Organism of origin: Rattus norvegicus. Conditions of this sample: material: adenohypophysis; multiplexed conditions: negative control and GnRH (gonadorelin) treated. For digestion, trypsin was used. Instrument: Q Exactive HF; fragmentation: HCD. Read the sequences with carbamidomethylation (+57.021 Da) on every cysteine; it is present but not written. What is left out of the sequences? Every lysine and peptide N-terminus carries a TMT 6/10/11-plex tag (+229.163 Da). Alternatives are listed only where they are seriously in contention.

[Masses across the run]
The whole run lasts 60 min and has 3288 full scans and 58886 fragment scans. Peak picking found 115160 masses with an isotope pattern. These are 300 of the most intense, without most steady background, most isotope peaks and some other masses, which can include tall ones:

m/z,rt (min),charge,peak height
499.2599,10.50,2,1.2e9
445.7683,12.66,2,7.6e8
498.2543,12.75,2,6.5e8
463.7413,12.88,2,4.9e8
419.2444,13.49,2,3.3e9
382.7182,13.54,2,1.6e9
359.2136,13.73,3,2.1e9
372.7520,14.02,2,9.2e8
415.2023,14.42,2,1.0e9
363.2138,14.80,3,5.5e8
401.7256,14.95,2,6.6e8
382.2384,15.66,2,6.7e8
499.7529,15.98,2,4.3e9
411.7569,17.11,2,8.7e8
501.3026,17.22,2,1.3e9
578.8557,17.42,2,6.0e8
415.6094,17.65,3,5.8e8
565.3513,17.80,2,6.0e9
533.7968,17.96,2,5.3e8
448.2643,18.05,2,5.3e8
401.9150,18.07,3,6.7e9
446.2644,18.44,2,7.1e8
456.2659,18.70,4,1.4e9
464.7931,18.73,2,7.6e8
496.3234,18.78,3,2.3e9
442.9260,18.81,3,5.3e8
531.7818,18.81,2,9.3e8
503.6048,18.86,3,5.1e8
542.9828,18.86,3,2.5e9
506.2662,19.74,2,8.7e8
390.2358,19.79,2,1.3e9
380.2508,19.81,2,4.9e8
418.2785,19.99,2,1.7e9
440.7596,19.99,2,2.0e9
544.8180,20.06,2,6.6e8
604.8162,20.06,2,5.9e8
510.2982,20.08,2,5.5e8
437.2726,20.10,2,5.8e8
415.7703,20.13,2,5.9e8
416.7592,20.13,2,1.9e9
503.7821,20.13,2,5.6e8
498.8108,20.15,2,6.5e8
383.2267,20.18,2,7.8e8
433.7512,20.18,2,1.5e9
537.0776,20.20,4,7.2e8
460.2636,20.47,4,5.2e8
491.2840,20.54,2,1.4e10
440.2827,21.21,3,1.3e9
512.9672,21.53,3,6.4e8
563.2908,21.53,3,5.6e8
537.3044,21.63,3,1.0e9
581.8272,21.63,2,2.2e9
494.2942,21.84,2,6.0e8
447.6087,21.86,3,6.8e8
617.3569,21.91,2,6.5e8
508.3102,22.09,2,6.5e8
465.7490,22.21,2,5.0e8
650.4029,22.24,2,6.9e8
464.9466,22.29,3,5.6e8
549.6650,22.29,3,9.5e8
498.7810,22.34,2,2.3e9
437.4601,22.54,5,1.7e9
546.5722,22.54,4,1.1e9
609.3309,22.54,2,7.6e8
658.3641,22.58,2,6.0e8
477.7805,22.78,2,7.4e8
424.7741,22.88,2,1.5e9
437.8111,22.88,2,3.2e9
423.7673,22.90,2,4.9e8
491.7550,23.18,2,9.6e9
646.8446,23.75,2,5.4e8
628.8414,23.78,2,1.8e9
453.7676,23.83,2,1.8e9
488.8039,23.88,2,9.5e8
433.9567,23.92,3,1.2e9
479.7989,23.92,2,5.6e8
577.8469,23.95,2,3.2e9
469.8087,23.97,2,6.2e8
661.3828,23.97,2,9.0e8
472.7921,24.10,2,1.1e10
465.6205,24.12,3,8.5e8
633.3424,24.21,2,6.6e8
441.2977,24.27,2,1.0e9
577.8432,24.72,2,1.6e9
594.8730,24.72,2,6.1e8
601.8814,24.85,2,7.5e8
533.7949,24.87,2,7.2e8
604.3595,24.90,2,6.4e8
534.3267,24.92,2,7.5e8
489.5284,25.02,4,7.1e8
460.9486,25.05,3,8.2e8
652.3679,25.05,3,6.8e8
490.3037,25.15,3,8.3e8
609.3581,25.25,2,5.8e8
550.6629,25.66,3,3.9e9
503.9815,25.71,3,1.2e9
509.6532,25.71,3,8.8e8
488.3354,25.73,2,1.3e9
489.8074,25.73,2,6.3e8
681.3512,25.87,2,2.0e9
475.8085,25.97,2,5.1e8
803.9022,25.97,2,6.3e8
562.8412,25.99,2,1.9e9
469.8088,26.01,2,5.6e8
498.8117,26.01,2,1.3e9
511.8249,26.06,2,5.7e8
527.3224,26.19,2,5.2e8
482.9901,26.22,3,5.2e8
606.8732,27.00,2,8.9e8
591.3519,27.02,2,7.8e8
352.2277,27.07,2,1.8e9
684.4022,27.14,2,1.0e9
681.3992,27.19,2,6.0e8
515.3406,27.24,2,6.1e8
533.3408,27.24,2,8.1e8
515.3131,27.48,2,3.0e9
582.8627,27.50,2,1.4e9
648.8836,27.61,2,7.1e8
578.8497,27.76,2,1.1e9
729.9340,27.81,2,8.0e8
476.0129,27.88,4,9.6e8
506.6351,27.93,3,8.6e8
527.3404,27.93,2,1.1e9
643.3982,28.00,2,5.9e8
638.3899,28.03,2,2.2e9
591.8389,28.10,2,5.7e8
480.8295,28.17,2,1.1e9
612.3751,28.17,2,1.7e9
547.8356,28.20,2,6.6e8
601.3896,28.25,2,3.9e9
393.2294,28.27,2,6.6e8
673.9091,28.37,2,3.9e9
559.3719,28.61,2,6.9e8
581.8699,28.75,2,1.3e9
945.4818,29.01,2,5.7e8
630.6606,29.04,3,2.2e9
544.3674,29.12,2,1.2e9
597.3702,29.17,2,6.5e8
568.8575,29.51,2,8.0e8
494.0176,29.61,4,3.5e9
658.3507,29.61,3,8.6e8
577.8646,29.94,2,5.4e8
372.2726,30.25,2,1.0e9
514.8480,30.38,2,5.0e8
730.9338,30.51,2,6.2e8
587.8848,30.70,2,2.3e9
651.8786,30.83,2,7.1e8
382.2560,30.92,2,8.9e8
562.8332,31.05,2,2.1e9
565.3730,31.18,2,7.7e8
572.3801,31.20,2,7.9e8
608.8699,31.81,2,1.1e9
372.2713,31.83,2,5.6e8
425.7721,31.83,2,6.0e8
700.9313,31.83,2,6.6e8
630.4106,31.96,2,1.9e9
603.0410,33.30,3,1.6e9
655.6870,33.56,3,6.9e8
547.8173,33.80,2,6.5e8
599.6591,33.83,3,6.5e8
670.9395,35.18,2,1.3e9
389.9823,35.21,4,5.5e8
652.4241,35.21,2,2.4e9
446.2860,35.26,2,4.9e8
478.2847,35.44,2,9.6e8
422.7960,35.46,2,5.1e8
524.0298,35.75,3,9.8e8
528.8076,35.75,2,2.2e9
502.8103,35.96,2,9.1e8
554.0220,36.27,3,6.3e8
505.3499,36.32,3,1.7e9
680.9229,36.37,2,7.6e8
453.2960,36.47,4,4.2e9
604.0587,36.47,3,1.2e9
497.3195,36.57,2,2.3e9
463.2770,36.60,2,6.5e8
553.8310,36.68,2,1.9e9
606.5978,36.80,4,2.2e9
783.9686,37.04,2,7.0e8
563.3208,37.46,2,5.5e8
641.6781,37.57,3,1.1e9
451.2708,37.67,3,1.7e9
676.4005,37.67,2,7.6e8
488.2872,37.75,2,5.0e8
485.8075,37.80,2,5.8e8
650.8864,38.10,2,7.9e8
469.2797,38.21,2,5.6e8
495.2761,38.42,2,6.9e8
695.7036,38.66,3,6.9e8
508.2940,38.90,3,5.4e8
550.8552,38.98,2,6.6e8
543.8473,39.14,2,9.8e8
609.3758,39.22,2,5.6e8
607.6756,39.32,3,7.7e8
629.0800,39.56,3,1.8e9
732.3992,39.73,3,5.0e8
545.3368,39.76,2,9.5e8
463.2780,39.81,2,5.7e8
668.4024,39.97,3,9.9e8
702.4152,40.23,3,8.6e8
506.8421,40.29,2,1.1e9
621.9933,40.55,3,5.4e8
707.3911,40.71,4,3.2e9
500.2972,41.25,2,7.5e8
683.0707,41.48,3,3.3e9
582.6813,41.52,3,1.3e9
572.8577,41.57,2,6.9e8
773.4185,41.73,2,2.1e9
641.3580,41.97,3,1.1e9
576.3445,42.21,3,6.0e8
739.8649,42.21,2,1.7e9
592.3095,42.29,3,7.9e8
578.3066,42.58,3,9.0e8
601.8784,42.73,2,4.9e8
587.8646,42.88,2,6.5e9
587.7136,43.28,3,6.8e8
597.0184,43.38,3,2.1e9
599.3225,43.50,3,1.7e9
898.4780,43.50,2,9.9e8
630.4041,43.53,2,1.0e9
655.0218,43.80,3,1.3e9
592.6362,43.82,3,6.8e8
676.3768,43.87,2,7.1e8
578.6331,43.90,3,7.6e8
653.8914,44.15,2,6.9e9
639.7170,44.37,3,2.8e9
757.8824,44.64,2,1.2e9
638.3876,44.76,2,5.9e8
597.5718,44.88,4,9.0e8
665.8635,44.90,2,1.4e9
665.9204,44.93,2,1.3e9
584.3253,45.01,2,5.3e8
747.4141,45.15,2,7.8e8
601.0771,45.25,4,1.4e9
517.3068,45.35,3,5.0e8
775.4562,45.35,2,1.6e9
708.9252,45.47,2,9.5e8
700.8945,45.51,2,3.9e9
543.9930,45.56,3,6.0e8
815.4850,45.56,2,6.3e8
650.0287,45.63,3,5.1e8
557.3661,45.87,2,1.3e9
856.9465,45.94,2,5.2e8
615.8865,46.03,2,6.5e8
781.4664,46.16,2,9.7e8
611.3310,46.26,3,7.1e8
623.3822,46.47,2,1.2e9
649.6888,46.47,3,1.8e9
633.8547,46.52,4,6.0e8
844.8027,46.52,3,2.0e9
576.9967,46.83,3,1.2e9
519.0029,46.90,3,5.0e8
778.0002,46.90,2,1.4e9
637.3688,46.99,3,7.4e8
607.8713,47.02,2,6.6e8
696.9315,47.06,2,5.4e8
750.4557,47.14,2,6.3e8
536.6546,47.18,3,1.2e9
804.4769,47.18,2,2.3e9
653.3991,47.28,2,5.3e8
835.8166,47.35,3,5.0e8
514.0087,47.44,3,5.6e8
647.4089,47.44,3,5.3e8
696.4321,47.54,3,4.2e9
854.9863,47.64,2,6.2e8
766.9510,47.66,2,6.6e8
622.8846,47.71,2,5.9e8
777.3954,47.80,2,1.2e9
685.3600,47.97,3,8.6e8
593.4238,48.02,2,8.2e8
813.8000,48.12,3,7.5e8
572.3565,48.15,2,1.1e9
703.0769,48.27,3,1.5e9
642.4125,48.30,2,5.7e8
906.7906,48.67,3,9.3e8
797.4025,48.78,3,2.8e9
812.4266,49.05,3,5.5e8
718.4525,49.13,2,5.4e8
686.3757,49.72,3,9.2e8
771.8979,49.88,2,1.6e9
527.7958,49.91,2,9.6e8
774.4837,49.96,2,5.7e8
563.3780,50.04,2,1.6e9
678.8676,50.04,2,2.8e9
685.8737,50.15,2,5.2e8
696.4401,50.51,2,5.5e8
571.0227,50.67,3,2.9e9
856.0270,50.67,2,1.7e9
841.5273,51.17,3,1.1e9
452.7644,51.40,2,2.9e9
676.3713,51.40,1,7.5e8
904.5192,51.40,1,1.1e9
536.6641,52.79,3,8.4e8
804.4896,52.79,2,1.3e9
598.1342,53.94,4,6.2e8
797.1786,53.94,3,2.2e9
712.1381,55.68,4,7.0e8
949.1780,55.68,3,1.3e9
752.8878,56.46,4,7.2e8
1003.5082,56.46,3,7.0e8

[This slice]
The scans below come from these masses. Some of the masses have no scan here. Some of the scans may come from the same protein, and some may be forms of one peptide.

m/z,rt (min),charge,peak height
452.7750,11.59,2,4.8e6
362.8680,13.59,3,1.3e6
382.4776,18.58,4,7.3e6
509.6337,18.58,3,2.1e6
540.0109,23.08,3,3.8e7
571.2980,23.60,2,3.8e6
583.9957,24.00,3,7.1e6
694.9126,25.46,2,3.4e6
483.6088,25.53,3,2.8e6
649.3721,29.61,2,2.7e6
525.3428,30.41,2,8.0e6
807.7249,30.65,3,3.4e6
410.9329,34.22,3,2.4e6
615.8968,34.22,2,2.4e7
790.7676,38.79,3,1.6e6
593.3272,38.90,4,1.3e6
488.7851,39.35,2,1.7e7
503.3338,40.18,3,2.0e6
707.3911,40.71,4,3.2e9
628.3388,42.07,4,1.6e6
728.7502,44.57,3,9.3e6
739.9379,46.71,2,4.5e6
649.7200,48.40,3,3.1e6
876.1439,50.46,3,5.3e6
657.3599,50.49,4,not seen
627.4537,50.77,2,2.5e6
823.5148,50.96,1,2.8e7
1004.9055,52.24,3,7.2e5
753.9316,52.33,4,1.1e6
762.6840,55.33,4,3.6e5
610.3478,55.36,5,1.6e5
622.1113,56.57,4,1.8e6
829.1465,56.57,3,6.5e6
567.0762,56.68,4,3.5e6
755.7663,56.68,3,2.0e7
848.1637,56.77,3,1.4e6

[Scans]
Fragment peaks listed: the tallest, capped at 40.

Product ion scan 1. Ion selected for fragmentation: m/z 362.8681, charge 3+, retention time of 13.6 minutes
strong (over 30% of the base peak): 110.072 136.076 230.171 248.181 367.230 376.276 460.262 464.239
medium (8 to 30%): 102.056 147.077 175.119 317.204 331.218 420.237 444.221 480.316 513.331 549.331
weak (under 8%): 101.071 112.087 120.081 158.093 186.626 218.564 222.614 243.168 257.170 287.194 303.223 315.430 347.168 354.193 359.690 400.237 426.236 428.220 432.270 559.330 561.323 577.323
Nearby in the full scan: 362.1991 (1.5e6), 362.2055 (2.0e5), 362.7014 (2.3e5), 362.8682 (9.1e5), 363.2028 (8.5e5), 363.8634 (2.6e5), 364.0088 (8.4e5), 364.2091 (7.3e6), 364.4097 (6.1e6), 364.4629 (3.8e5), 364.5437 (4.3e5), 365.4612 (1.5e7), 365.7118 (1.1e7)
Ions assigned:
175.119 y1
347.168 y3
444.221 y4
222.614 y4^2+
367.230 b1
480.316 b2
158.093 y1-NH3
110.072 imm(H)
112.087 imm(R-NH3)
136.076 imm(Y)
230.171 whole tag
Proposed sequence: HIYPGDR 0.98
From: Histone deacetylase 11 (Hdac11, A0ABK0KYX2)

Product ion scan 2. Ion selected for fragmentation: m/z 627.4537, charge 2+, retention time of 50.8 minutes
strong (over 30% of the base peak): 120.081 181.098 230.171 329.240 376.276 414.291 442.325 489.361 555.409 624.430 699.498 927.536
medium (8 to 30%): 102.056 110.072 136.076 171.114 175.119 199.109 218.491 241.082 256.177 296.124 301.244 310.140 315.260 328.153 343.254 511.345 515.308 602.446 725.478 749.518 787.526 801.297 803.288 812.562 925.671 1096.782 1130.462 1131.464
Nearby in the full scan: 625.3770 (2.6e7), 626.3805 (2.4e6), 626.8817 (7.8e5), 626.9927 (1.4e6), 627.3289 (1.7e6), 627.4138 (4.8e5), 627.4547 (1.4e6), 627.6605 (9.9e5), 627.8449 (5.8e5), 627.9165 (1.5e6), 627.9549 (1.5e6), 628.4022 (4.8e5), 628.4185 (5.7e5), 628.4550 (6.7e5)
Ions assigned:
376.276 y1
489.361 y2
602.446 y3
699.498 y4
925.671 y6
329.240 b1
442.325 b2
555.409 b3
301.244 a1
230.171 whole tag
Proposed sequence: VILPLLK 0.75; VIIPLLK 0.05; VLIPLIK 0.05; VILPILK 0.05
Mass alone cannot separate the I and L versions.
From: Trifunctional purine biosynthetic protein adenosine-3 (Gart, A6JLG8)

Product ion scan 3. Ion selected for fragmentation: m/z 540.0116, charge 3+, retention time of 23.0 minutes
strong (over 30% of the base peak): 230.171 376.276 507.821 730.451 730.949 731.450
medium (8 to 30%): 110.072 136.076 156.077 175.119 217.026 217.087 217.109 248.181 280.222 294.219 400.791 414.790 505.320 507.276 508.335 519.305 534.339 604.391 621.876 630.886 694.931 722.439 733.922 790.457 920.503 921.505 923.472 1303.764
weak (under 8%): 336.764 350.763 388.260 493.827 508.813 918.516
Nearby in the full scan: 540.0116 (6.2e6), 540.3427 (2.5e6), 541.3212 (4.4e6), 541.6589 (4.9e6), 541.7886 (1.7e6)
Ions assigned:
376.276 y1
505.320 y2
604.391 y3
790.457 y5
918.516 y6
294.219 b1^2+
350.763 b2^2+
414.790 b3^2+
507.821 b5^2+
621.876 b7^2+
534.339 p-NH3^3+
230.171 whole tag
Proposed sequence: KLQGEVEK 0.99
From: Prefoldin subunit 6 (Pfdn6, F7EQJ2)

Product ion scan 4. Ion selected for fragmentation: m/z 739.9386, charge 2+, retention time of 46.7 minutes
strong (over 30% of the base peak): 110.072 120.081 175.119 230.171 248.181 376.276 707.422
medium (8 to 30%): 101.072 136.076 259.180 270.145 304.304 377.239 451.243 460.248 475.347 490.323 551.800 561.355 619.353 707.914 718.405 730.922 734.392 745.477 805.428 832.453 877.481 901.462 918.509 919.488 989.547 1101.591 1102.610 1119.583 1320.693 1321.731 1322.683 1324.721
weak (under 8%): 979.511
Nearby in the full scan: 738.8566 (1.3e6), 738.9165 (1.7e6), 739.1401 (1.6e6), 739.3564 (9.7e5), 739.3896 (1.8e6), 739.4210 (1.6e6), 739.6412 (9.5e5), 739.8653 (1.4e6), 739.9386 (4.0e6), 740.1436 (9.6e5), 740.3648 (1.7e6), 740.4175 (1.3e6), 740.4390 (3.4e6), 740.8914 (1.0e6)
Ions assigned:
376.276 y1
561.355 y3
745.477 y5
989.547 y7
377.239 b1
490.323 b2
734.392 b4
805.428 b5
918.509 b6
101.072 imm(Q)
120.081 imm(F)
230.171 whole tag
Proposed sequence: FLEDALGQK 0.99
From: Rho family-interacting cell polarization regulator 1 (Ripor1, Q4FZU8)

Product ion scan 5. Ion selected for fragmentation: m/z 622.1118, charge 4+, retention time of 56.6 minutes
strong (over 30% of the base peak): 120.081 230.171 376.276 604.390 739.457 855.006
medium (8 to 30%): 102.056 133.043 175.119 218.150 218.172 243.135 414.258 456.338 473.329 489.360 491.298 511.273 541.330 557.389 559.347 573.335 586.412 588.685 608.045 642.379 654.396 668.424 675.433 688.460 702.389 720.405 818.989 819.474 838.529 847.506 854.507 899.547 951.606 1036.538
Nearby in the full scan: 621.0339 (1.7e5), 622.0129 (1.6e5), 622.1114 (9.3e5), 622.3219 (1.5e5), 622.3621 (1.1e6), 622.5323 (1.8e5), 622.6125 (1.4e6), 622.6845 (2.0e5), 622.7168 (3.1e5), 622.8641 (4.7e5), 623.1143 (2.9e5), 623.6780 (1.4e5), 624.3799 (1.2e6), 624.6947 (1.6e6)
Ions assigned:
376.276 y1
489.360 y2
604.390 y3
675.433 y4
456.338 b2
668.424 b4
739.457 b5
838.529 b6
951.606 b7
102.056 imm(E)
230.171 whole tag
Proposed sequence: LLPDAVLEQLTTASEADIK 0.99
From: Nucleolar protein 7 (Nol7, D3ZAQ6)

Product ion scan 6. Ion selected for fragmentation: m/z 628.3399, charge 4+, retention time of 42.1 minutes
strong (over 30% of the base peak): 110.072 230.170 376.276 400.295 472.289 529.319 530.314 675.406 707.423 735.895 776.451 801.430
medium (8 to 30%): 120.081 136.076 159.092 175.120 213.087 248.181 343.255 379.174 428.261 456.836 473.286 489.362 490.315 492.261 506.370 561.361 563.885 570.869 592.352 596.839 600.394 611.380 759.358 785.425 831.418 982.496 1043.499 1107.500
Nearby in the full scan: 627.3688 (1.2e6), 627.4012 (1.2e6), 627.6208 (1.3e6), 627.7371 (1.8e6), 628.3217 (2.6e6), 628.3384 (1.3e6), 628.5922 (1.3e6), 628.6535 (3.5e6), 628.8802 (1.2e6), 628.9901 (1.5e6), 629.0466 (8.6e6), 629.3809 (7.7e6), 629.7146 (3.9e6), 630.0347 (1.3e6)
Ions assigned:
376.276 y1
592.352 y3
735.895 b8^2+
785.425 b9^2+
136.076 imm(Y)
159.092 imm(W)
230.170 whole tag
Proposed sequence: QNKPENWDVWYESK 0.90
From: Ab2-095 (Dipk2a, Q7TP59)

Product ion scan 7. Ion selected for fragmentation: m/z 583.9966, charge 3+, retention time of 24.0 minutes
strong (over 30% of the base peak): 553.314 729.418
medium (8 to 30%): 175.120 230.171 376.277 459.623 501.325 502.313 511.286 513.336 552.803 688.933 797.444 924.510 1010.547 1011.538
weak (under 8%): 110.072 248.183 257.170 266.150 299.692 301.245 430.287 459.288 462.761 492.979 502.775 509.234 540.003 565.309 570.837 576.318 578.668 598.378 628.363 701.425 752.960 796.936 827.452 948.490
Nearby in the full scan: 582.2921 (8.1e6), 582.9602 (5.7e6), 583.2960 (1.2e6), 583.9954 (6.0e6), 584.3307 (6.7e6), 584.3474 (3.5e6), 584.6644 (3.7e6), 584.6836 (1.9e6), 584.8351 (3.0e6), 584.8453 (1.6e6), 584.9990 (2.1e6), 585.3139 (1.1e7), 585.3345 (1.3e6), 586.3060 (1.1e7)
Ions assigned:
376.277 y1
513.336 y2
257.170 y2^2+
628.363 y3
827.452 y5
924.510 y6
462.761 y6^2+
511.286 y7^2+
430.287 b2
501.325 b3
598.378 b4
729.418 b5
502.775 y7-NH3^2+
701.425 a5
266.150 internal PPA
509.234 internal PPAQD
110.072 imm(H)
230.171 whole tag
Proposed sequence: TVAPMPPAQDHK 0.99
From: Trifunctional purine biosynthetic protein adenosine-3 (Gart, A6JLG8)

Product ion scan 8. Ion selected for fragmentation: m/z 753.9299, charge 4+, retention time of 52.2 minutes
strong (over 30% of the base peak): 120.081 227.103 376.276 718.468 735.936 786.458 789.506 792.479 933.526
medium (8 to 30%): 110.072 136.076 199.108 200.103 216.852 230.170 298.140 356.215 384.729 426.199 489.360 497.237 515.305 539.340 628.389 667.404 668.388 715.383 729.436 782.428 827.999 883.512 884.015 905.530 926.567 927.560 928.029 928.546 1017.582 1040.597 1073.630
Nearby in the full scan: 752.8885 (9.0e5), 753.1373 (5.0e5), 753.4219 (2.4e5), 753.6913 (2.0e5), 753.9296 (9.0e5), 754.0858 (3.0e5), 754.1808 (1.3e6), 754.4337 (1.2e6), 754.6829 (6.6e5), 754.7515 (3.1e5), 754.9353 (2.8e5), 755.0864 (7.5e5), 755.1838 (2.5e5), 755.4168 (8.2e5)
Ions assigned:
376.276 y1
489.360 y2
718.468 y5
789.506 y6
926.567 y7
1073.630 y8
735.936 y12^2+
792.479 y13^2+
827.999 y14^2+
1040.597 y18^2+
515.305 b3
628.389 b4
729.436 b5
786.458 b6
933.526 b7
883.512 y15-NH3^2+
905.530 a7
199.108 internal PE-CO
200.103 internal AQ
227.103 internal PE
298.140 internal PEA
426.199 internal PEAQ
497.237 internal PEAQA
110.072 imm(H)
120.081 imm(F)
230.170 whole tag
884.015 y15-NH3^2+ isotope
Proposed sequence: GVEITGFPEAQALGLQVFHAGTALK 0.99
From: Trifunctional purine biosynthetic protein adenosine-3 (Gart, A6JLG8)

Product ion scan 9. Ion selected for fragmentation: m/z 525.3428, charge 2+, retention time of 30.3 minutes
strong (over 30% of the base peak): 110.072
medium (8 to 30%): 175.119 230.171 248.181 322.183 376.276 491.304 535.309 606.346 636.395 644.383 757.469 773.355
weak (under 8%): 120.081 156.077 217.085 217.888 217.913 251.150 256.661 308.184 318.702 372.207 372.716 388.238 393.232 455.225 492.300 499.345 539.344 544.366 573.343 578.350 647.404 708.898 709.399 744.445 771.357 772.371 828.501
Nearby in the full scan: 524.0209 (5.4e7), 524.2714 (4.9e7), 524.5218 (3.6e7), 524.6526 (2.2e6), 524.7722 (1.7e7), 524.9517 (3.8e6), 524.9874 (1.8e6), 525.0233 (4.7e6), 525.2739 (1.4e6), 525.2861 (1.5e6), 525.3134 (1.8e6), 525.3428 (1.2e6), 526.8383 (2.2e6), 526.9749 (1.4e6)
Ions assigned: no assignments
Proposed sequence: no confident match

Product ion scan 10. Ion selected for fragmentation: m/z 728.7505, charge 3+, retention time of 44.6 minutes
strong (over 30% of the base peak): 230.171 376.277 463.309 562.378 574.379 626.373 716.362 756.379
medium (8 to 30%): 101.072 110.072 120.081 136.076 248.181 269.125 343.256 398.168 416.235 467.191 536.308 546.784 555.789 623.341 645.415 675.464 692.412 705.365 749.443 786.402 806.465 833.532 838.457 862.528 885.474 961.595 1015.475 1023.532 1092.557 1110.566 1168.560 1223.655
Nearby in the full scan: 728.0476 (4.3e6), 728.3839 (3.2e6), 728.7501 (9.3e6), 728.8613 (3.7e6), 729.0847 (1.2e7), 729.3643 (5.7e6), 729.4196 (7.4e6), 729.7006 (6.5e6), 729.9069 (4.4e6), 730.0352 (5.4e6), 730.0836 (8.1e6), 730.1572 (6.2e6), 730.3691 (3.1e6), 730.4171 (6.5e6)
Ions assigned:
376.277 y1
463.309 y2
562.378 y3
675.464 y4
833.532 y6
961.595 y7
416.235 b2
626.373 b4
838.457 b6
1023.532 b8
1110.566 b9
1223.655 b10
1092.557 b9-H2O
398.168 internal PDGQ
101.072 imm(Q)
230.171 whole tag
Proposed sequence: DAPLPDGQSLQGTLVSK 0.99
From: Mediator of RNA polymerase II transcription subunit 1 (Med1, D3ZRN2)

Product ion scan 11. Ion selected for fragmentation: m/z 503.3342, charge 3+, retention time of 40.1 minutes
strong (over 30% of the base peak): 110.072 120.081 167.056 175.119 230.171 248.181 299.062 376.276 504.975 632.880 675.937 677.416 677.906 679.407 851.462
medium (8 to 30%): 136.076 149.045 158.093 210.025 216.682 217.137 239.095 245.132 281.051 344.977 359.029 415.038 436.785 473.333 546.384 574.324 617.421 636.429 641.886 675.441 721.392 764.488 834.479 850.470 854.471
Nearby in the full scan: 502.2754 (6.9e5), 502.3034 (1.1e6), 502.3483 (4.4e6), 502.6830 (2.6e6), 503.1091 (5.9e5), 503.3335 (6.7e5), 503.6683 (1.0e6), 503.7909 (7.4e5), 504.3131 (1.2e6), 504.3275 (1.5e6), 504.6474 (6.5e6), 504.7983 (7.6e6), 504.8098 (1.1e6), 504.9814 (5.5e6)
Ions assigned:
376.276 y1
636.429 y3
436.785 b4^2+
120.081 imm(F)
230.171 whole tag
Proposed sequence: KGIDFLK 0.80
From: [histone H3]-lysine(36) N-trimethyltransferase (Setd2, A0A8I6AUV5), if the peptide is right

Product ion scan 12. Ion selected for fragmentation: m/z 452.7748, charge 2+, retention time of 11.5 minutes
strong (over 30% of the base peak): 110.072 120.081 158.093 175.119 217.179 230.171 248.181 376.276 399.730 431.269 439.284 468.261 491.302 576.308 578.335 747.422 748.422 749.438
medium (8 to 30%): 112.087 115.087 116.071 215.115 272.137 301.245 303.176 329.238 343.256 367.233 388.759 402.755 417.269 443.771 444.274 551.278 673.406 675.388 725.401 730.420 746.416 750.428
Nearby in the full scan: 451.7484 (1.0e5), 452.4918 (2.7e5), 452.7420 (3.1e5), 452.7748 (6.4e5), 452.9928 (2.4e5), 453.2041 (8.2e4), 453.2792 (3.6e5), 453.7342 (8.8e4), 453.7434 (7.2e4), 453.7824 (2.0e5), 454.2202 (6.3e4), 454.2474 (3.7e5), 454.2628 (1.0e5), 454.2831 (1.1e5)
Ions assigned:
175.119 y1
576.308 y6
329.238 b1
673.406 b5
158.093 y1-NH3
215.115 y2-NH3
301.245 a1
443.771 p-H2O^2+
112.087 imm(R-NH3)
230.171 whole tag
Proposed sequence: VTSGVGR 0.35; VVTSGGR 0.25
The fragments do not clearly separate these candidates.

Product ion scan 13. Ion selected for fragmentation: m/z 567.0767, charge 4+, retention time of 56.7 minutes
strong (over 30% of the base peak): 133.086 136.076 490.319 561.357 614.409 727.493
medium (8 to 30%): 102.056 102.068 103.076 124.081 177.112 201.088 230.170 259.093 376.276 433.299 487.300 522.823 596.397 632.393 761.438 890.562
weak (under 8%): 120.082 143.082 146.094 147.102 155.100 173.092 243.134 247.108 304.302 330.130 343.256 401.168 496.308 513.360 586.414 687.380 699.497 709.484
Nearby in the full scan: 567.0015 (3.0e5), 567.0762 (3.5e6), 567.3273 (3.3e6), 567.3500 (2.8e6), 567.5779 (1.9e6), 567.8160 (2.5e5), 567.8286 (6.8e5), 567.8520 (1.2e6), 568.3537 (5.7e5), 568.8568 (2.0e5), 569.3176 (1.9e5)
Ions assigned:
376.276 y1
433.299 y2
490.319 y3
561.357 y4
632.393 y5
761.438 y6
343.256 b1
513.360 b3
614.409 b4
727.493 b5
890.562 b6
596.397 b4-H2O
709.484 b5-H2O
586.414 a4
699.497 a5
143.082 internal AA
173.092 internal TA
201.088 internal AE
243.134 internal EI
259.093 internal EE
330.130 internal AEE
401.168 internal AAEE
102.056 imm(E)
136.076 imm(Y)
230.170 whole tag
Proposed sequence: LLGTIYTAAEEIEAAGGK 0.99
From: Hydroxysteroid dehydrogenase-like protein 2 (Hsdl2, Q4V8F9)

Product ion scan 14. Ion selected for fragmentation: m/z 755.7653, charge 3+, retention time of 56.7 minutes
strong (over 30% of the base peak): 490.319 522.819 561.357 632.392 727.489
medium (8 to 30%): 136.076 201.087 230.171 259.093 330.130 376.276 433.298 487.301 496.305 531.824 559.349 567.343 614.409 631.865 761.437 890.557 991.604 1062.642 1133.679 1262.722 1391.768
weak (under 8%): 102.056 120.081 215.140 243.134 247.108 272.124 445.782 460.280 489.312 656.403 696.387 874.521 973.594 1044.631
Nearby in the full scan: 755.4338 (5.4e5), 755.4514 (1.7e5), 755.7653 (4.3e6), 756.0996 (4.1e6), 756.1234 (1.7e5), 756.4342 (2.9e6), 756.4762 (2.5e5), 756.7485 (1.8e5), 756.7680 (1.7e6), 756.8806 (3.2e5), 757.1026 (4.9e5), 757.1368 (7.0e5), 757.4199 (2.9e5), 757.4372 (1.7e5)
Same neutral mass as scan 13, at another charge and at about the same time. Shared peaks include that scan's b5, b6, y1, y2, y3, y4, y5 and y6.
Ions assigned:
376.276 y1
433.298 y2
490.319 y3
561.357 y4
632.392 y5
761.437 y6
874.521 y7
614.409 b4
727.489 b5
890.557 b6
991.604 b7
1062.642 b8
1133.679 b9
1262.722 b10
1391.768 b11
973.594 b7-H2O
1044.631 b8-H2O
201.087 internal AE
215.140 internal TI
243.134 internal EI
259.093 internal EE
272.124 internal AAE
330.130 internal AEE
102.056 imm(E)
136.076 imm(Y)
230.171 whole tag
Proposed sequence: LLGTIYTAAEEIEAAGGK 0.99
From: Hydroxysteroid dehydrogenase-like protein 2 (Hsdl2, Q4V8F9)

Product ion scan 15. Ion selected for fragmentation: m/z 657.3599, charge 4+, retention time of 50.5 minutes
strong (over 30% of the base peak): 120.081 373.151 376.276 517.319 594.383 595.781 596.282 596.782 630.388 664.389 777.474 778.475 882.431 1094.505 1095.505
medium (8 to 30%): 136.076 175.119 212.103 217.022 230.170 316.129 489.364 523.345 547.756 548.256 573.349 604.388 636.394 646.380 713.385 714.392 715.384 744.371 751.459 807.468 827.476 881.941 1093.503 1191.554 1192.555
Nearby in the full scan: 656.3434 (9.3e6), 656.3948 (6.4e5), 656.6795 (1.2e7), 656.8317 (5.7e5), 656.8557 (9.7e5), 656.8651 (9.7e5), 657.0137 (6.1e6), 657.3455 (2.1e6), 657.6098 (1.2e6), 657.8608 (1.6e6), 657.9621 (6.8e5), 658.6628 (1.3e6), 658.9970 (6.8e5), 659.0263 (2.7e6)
Ions assigned:
376.276 y1
489.364 y2
604.388 y3
751.459 y4
713.385 y18^3+
744.371 b13^2+
881.941 b16^2+
120.081 imm(F)
230.170 whole tag
Proposed sequence: ATSRPGCSVDLGGFAGLFDLK 0.90
From: Trifunctional purine biosynthetic protein adenosine-3 (Gart, A6JLG8)
Apparently also in the isolation window: SISFIPPDGEFELMR (3+), giving y1 175.119, b3 517.319, b4 664.389, b5 777.474, y9 1093.503

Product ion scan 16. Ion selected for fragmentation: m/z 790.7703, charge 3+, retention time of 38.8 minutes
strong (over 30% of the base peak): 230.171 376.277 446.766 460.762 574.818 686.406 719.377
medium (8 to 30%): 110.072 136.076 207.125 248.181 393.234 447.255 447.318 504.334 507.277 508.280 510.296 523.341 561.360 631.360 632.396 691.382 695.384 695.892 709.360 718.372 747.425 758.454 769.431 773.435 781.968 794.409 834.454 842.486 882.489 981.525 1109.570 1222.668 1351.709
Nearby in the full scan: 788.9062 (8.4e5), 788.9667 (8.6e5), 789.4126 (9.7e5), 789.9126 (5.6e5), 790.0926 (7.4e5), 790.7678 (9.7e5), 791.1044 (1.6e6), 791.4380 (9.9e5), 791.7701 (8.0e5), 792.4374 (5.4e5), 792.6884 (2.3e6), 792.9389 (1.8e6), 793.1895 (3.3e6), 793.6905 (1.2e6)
Ions assigned:
376.277 y1
447.318 y2
561.360 y3
632.396 y4
747.425 y5
834.454 y6
981.525 y7
1109.570 y8
1222.668 y9
1351.709 y10
686.406 b4
460.762 b6^2+
510.296 b7^2+
574.818 b8^2+
631.360 b9^2+
695.384 b10^2+
110.072 imm(H)
230.171 whole tag
695.892 b10^2+ isotope
Proposed sequence: QLTNPHVELQFSDANAK 0.98
From: 1-phosphatidylinositol 3-phosphate 5-kinase (Pikfyve, A0A8I5YBG1)

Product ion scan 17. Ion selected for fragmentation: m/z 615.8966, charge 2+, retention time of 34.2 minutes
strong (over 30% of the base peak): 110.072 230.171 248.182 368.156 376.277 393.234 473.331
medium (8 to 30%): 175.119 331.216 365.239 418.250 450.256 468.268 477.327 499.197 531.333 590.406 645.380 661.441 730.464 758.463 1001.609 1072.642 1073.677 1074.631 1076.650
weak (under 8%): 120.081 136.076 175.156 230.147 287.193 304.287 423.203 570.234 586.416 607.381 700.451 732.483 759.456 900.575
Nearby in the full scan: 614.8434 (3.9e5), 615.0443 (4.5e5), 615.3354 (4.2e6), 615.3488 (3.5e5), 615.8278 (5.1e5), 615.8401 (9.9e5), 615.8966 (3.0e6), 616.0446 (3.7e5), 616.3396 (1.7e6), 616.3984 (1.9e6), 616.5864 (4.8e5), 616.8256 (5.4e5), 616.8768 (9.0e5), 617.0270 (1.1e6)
Ions assigned:
376.277 y1
473.331 y2
586.416 y3
700.451 y4
900.575 y6
331.216 b1
418.250 b2
531.333 b3
645.380 b4
758.463 b5
730.464 a5
607.381 p-NH3^2+
230.171 whole tag
Proposed sequence: TSINIPK 0.99
From: Activating signal cointegrator 1 complex subunit 1 (Ascc1, G3V619)

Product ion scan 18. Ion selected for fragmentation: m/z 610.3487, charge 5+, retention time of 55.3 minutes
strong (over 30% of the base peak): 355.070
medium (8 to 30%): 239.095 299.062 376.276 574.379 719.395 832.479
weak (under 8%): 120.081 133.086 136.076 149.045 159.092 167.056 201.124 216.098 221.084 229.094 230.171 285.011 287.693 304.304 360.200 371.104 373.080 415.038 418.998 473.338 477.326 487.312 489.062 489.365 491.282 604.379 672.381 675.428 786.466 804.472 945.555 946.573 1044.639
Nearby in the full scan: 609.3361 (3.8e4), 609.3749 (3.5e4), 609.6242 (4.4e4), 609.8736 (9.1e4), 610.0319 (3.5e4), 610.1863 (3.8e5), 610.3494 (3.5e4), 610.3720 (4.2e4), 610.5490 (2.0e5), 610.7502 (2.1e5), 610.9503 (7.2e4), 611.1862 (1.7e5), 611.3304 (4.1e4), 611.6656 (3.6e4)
Ions assigned:
376.276 y1
477.326 y2
574.379 y3
287.693 y3^2+
675.428 y4
804.472 y5
491.282 b3
719.395 b5
832.479 b6
945.555 b7
1044.639 b8
786.466 y5-H2O
120.081 imm(F)
230.171 whole tag
Proposed sequence: FGGIDILVNNASAISLTNTLETPTK 0.90
From: Hydroxysteroid dehydrogenase-like protein 2 (Hsdl2, Q4V8F9)

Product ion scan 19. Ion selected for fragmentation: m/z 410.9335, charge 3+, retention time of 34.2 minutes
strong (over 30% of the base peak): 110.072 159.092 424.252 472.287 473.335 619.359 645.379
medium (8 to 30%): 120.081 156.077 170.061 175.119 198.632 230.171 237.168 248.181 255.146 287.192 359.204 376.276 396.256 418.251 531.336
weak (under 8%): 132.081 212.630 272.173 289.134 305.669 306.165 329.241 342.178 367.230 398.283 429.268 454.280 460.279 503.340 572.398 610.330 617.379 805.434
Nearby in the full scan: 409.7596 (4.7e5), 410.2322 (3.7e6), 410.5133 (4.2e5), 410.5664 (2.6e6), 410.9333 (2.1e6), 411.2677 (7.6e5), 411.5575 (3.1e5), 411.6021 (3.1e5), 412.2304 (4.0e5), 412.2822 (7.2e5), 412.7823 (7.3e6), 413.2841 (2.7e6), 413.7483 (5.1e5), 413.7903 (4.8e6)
The same neutral mass as scan 17, at another charge and at about the same time. Shared peaks include scan 17's b2, b3, b4 and y1.
Ions assigned:
376.276 y1
237.168 y2^2+
418.251 b2
531.336 b3
645.379 b4
503.340 a3
617.379 a4
230.171 whole tag
Proposed sequence: TSINIPK 0.98
From: Activating signal cointegrator 1 complex subunit 1 (Ascc1, G3V619)
Apparently also in the isolation window: GHWFLSPR (3+), giving y1 175.119, y2 272.173, y3 359.204, b2 424.252, y4 472.287, b3 610.330, y5 619.359, y6 805.434

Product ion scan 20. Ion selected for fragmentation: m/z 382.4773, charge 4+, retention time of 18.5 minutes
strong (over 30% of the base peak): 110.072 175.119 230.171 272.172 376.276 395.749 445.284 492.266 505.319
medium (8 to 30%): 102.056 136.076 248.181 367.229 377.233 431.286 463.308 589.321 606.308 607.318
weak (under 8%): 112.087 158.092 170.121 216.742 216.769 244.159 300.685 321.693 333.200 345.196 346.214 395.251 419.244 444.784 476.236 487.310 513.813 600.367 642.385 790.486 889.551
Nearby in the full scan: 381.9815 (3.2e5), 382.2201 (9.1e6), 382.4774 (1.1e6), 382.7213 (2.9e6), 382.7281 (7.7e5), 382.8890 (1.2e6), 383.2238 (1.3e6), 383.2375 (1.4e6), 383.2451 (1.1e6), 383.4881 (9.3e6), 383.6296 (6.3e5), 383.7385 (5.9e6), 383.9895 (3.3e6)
Ions assigned:
376.276 y1
463.308 y2
600.367 y3
300.685 y3^2+
367.229 b1
333.200 b4^2+
110.072 imm(H)
136.076 imm(Y)
230.171 whole tag
Proposed sequence: HLANYVHSK 0.99
From: Alpha-galactosidase (Gla, A0ABK0LNX9)

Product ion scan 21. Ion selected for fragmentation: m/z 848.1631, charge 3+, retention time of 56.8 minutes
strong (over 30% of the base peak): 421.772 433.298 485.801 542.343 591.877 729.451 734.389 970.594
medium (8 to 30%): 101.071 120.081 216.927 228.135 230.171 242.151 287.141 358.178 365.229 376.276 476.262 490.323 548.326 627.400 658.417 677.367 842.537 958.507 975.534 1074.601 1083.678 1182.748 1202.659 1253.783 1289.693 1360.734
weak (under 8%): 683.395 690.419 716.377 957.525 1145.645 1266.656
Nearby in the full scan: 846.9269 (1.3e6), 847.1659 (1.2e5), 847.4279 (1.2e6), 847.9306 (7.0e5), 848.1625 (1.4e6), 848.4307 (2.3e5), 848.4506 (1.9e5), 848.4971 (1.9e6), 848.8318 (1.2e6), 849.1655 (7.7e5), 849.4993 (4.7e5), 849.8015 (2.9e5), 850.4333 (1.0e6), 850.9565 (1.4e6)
Ions assigned:
376.276 y1
433.298 y2
548.326 y3
677.367 y4
734.389 y5
975.534 y7
1074.601 y8
1145.645 y9
1202.659 y10
1289.693 y11
1360.734 y12
490.323 b2
658.417 b4
729.451 b5
842.537 b6
970.594 b7
1083.678 b8
1182.748 b9
1253.783 b10
716.377 y5-H2O
957.525 y7-H2O
958.507 y7-NH3
228.135 internal VQ
242.151 internal LQ
101.071 imm(Q)
120.081 imm(F)
230.171 whole tag
Proposed sequence: IFPAALQLVASGAVQLGEDGK 0.99
From: Trifunctional purine biosynthetic protein adenosine-3 (Gart, A6JLG8)

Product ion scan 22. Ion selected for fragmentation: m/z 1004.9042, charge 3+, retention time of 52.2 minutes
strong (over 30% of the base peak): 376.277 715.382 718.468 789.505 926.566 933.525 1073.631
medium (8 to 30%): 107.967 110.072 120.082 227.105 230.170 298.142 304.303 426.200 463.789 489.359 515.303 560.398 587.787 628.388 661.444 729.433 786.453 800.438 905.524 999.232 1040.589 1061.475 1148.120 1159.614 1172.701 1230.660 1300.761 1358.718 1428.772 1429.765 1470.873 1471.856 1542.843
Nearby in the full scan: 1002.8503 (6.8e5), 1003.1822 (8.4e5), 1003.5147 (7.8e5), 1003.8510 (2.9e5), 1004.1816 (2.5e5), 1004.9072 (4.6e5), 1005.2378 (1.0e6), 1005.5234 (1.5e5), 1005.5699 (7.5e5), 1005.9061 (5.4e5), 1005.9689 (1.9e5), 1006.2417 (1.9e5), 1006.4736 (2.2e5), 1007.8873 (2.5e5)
The same neutral mass as scan 8, in a different charge state and at about the same time. Shared peaks include scan 8's b7, y1, y2, y5, y6, y7, y8 and y18^2+.
Ions assigned:
376.277 y1
489.359 y2
560.398 y3
661.444 y4
718.468 y5
789.505 y6
926.566 y7
463.789 y7^2+
1073.631 y8
1172.701 y9
1300.761 y10
1470.873 y12
1040.589 y18^2+
515.303 b3
628.388 b4
729.433 b5
786.453 b6
933.525 b7
1159.614 b9
1230.660 b10
1358.718 b11
1429.765 b12
1542.843 b13
1148.120 b20^2+
999.232 p-NH3^3+
227.105 internal PE
298.142 internal PEA
426.200 internal PEAQ
110.072 imm(H)
120.082 imm(F)
230.170 whole tag
Proposed sequence: GVEITGFPEAQALGLQVFHAGTALK 0.99
From: Trifunctional purine biosynthetic protein adenosine-3 (Gart, A6JLG8)

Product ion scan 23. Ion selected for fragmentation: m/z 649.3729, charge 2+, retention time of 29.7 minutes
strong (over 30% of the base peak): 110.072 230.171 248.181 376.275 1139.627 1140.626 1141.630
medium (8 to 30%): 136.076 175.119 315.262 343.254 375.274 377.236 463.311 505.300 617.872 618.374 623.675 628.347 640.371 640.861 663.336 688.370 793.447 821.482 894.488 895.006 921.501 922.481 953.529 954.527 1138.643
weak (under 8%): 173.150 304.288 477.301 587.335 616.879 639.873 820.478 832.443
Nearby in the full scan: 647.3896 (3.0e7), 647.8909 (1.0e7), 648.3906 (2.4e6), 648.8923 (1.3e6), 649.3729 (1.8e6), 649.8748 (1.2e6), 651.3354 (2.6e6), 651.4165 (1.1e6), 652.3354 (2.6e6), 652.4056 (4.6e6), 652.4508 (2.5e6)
Ions assigned:
376.275 y1
793.447 y5
921.501 y6
377.236 b1
505.300 b2
922.481 b6
477.301 a2
640.371 p-H2O^2+
640.861 p-NH3^2+
230.171 whole tag
Proposed sequence: FQSCGIK 0.90
From: Hepatocyte growth factor-like protein (Mst1, F7FMS0)

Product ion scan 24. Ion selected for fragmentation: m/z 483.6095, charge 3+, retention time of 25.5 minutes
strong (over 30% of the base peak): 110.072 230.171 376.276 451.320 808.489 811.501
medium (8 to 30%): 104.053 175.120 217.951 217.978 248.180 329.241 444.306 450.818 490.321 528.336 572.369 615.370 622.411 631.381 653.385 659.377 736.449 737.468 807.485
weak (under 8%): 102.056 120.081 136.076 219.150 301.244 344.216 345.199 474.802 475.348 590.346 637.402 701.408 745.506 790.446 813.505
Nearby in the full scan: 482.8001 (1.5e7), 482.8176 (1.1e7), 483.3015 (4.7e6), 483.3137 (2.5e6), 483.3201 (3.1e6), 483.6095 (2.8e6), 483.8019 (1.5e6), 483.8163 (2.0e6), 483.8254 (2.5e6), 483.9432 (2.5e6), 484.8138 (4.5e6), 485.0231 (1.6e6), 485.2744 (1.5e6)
Ions assigned:
376.276 y1
490.321 y2
653.385 y3
790.446 y4
528.336 b3
659.377 b4
631.381 a4
104.053 imm(M)
110.072 imm(H)
136.076 imm(Y)
230.171 whole tag
Proposed sequence: ALNMHYNK 0.98
From: Prospero homeobox 1 (Prox1, A0A8I6A8R7)

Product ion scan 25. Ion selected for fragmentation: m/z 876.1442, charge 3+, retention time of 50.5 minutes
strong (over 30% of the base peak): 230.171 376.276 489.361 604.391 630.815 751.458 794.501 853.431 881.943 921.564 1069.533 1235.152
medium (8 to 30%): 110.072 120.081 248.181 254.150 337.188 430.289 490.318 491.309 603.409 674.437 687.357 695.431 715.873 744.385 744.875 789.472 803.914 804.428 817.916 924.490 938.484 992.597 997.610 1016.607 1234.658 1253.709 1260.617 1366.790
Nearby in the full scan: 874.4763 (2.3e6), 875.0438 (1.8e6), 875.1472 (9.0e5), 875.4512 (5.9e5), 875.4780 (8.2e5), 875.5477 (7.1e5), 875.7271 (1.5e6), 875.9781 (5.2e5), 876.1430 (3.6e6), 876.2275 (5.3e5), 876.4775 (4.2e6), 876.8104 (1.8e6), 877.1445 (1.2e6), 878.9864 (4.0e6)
The same neutral mass as scan 15, in a different charge state and at about the same time. Shared peaks include that scan's b13^2+, b16^2+, y1, y2, y3 and y4.
Ions assigned:
376.276 y1
489.361 y2
604.391 y3
751.458 y4
921.564 y6
992.597 y7
1253.709 y10
1366.790 y11
1260.617 b10
630.815 b10^2+
687.357 b11^2+
715.873 b12^2+
744.385 b13^2+
817.916 b14^2+
853.431 b15^2+
881.943 b16^2+
938.484 b17^2+
1069.533 b19^2+
120.081 imm(F)
230.171 whole tag
Proposed sequence: ATSRPGCSVDLGGFAGLFDLK 0.99
From: Trifunctional purine biosynthetic protein adenosine-3 (Gart, A6JLG8)

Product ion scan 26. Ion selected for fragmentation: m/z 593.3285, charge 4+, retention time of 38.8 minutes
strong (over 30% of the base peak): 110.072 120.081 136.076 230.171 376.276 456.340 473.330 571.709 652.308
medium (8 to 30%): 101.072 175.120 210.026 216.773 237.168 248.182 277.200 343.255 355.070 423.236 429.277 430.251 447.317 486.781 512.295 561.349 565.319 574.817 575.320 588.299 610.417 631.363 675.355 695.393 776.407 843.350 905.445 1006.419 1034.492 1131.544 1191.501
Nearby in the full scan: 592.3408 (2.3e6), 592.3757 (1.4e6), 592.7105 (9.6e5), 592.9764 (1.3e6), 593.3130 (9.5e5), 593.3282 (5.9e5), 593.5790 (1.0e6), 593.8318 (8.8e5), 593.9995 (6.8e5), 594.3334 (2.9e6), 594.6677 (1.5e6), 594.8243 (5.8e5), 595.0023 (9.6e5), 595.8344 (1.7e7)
Same neutral mass as scan 16, in a different charge state and at about the same time. Shared peaks include scan 16's b8^2+, b9^2+, b10^2+, y1, y2 and y3.
Ions assigned:
376.276 y1
447.317 y2
561.349 y3
574.817 b8^2+
631.363 b9^2+
695.393 b10^2+
101.072 imm(Q)
110.072 imm(H)
120.081 imm(F)
230.171 whole tag
575.320 b8^2+ isotope
Proposed sequence: QLTNPHVELQFSDANAK 0.90
From: 1-phosphatidylinositol 3-phosphate 5-kinase (Pikfyve, A0A8I5YBG1)

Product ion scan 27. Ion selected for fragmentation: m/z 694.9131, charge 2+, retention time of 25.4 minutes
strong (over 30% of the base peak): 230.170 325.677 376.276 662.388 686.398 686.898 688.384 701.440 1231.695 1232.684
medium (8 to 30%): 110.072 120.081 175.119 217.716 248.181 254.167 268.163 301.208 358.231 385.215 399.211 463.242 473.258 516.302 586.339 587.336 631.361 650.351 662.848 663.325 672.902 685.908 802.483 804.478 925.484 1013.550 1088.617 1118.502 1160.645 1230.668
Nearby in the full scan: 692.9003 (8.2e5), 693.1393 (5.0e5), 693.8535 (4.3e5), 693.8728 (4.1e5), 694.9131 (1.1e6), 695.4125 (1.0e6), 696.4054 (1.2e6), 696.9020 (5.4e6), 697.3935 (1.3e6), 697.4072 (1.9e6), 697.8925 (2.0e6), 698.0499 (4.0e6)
Ions assigned:
376.276 y1
701.440 y4
802.483 y5
1088.617 y8
301.208 b1
516.302 b3
587.336 b4
688.384 b5
1013.550 b8
685.908 p-H2O^2+
686.398 p-NH3^2+
230.170 whole tag
686.898 p-NH3^2+ isotope
Proposed sequence: ATNATPLDK 0.99
From: Mediator of RNA polymerase II transcription subunit 1 (Med1, D3ZRN2)

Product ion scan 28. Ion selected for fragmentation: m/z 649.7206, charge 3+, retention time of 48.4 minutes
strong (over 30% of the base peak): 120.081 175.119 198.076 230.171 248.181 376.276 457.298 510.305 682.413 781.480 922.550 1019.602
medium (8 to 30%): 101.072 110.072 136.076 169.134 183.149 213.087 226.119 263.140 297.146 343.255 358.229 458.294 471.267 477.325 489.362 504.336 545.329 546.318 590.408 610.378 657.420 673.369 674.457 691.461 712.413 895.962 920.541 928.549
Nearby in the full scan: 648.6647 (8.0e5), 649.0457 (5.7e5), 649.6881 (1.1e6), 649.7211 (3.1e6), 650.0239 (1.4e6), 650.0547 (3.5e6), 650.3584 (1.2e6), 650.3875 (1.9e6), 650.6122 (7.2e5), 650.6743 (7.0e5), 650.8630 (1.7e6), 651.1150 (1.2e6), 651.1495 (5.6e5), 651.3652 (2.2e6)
Ions assigned:
175.119 y1
471.267 y4
712.413 y6
922.550 y8
1019.602 y9
510.305 y9^2+
358.229 b1
457.298 b2
682.413 b4
781.480 b5
928.549 b6
226.119 internal PQ
101.072 imm(Q)
120.081 imm(F)
230.171 whole tag
Proposed sequence: QVPQVFPPLQIPQAR 0.99
From: Prospero homeobox 1 (Prox1, A0A8I6A8R7)

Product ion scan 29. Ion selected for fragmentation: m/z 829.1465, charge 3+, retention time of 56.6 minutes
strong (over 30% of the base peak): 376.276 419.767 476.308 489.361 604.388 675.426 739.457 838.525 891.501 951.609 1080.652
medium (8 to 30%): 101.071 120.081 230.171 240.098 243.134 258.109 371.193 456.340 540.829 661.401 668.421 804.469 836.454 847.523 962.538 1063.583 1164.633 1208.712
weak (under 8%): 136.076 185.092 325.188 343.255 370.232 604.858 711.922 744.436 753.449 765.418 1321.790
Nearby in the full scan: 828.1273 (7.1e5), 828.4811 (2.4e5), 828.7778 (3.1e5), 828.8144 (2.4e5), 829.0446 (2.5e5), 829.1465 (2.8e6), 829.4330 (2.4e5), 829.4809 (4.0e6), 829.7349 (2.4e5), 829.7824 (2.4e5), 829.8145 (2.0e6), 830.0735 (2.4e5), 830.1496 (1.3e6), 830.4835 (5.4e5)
Same neutral mass as scan 5, at another charge and at about the same time. Recurring here: that scan's b4, b5, b6, b7, y1, y2, y3 and y4.
Ions assigned:
376.276 y1
489.361 y2
604.388 y3
675.426 y4
804.469 y5
891.501 y6
962.538 y7
1063.583 y8
1164.633 y9
343.255 b1
456.340 b2
668.421 b4
739.457 b5
838.525 b6
951.609 b7
1080.652 b8
1208.712 b9
1321.790 b10
240.098 internal EQ-H2O
243.134 internal LE
258.109 internal EQ
371.193 internal LEQ
101.071 imm(Q)
230.171 whole tag
Proposed sequence: LLPDAVLEQLTTASEADIK 0.99
From: Nucleolar protein 7 (Nol7, D3ZAQ6)

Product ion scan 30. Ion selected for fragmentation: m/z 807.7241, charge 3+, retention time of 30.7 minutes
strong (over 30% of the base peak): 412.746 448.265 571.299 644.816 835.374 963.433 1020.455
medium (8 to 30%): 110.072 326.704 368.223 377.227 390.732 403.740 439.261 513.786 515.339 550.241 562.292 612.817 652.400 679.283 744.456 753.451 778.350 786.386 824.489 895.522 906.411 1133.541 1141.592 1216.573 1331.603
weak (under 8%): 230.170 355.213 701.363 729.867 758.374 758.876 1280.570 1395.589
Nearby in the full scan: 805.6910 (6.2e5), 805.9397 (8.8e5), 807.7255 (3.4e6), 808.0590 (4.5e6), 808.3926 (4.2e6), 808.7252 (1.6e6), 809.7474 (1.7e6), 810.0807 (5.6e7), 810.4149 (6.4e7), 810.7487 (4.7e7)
Ions assigned:
550.241 y4
679.283 y5
778.350 y6
835.374 y7
906.411 y8
963.433 y9
1020.455 y10
1133.541 y11
1280.570 y12
1395.589 y13
515.339 b3
652.400 b4
326.704 b4^2+
753.451 b5
377.227 b5^2+
824.489 b6
412.746 b6^2+
895.522 b7
448.265 b7^2+
513.786 b8^2+
1141.592 b9
571.299 b9^2+
644.816 b10^2+
701.363 b11^2+
729.867 b12^2+
758.374 b13^2+
1216.573 y12-CH4SO
1331.603 y13-CH4SO
368.223 b5-H2O^2+
403.740 b6-H2O^2+
439.261 b7-H2O^2+
562.292 b9-H2O^2+
786.386 p-CH4SO^3+
110.072 imm(H)
230.170 whole tag
758.876 b13^2+ isotope
Proposed sequence: TAIHTAAMDM[Oxidation]LGGAGVESQCR 0.99
From: Hydroxysteroid dehydrogenase-like protein 2 (Hsdl2, Q4V8F9)

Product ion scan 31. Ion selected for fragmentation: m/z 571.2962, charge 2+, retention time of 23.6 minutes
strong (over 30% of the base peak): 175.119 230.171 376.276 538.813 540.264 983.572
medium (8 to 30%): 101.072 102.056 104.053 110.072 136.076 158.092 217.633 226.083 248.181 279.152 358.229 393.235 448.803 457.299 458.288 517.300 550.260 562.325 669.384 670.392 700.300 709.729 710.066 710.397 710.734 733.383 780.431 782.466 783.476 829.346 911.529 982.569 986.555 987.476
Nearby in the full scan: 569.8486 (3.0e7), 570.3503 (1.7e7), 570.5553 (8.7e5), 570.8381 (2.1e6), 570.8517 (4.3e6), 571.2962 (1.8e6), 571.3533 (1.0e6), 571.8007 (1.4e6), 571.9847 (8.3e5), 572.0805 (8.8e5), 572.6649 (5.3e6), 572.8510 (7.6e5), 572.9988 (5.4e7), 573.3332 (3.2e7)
Ions assigned:
175.119 y1
540.264 y4
733.383 b5
158.092 y1-NH3
104.053 imm(M)
136.076 imm(Y)
230.171 whole tag
Proposed sequence: DAVSMYAR 0.30; TESWFSR 0.15
The fragments do not clearly separate these candidates.
From: Tetratricopeptide repeat domain 7A (Ttc7a, A0A0G2JX01), if the peptide is right

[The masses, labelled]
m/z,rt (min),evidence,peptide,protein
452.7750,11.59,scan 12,VTSGVGR (only a guess),-
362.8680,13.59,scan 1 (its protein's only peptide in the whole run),HIYPGDR,Hdac11 (rests on one peptide)
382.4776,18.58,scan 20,HLANYVHSK,Gla
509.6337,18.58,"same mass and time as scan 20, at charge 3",HLANYVHSK,Gla
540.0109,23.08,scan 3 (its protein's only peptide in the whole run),KLQGEVEK,Pfdn6 (rests on one peptide)
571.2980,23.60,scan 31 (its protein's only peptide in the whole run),DAVSMYAR (only a guess),"Ttc7a, if the peptide is right (rests on one peptide)"
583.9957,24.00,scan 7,TVAPMPPAQDHK,Gart
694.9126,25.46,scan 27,ATNATPLDK,Med1
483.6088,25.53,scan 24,ALNMHYNK,Prox1
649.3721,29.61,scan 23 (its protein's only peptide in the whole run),FQSCGIK,Mst1 (rests on one peptide)
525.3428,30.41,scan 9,unassigned,-
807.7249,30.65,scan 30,TAIHTAAMDM[Oxidation]LGGAGVESQCR,Hsdl2
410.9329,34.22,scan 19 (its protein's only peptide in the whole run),TSINIPK,Ascc1 (rests on one peptide)
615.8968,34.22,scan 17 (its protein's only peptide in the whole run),TSINIPK,Ascc1 (rests on one peptide)
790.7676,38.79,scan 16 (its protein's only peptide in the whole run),QLTNPHVELQFSDANAK,Pikfyve (rests on one peptide)
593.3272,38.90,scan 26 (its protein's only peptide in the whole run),QLTNPHVELQFSDANAK,Pikfyve (rests on one peptide)
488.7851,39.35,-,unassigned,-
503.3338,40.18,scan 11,KGIDFLK (uncertain),"Setd2, if the peptide is right"
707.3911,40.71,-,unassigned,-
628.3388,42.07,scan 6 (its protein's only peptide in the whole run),QNKPENWDVWYESK,Dipk2a (rests on one peptide)
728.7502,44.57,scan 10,DAPLPDGQSLQGTLVSK,Med1
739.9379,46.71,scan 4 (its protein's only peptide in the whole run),FLEDALGQK,Ripor1 (rests on one peptide)
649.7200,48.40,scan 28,QVPQVFPPLQIPQAR,Prox1
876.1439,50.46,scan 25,ATSRPGCSVDLGGFAGLFDLK,Gart
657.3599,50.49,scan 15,ATSRPGCSVDLGGFAGLFDLK,Gart
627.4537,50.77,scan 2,VILPLLK (I or L uncertain),Gart
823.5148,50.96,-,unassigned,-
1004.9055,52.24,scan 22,GVEITGFPEAQALGLQVFHAGTALK,Gart
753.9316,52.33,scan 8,GVEITGFPEAQALGLQVFHAGTALK,Gart
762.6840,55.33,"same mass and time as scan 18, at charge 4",FGGIDILVNNASAISLTNTLETPTK,Hsdl2
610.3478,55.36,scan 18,FGGIDILVNNASAISLTNTLETPTK,Hsdl2
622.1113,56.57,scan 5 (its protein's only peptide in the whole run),LLPDAVLEQLTTASEADIK,Nol7 (rests on one peptide)
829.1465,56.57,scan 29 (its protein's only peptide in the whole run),LLPDAVLEQLTTASEADIK,Nol7 (rests on one peptide)
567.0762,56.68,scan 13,LLGTIYTAAEEIEAAGGK,Hsdl2
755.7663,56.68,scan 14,LLGTIYTAAEEIEAAGGK,Hsdl2
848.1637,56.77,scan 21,IFPAALQLVASGAVQLGEDGK,Gart

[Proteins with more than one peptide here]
- Scans 2, 7, 8, 15, 21, 22 and 25: 5 peptides of Trifunctional purine biosynthetic protein adenosine-3 (Gart, A6JLG8). These scans cover residues 208-219, 300-306, 351-375, 460-480 and 983-1003 of its 1010 residues.
- Scans 10 and 27: 2 peptides of Mediator of RNA polymerase II transcription subunit 1 (Med1, D3ZRN2). These scans cover residues 195-203 and 380-396 of its 1583 residues.
- Scans 13, 14, 18 and 30: 3 peptides of Hydroxysteroid dehydrogenase-like protein 2 (Hsdl2, Q4V8F9). These scans cover residues 50-67, 92-116 and 199-219 of its 524 residues.
- Scans 24 and 28: 2 peptides of Prospero homeobox 1 (Prox1, A0A8I6A8R7). These scans cover residues 295-309 and 555-562 of its 628 residues.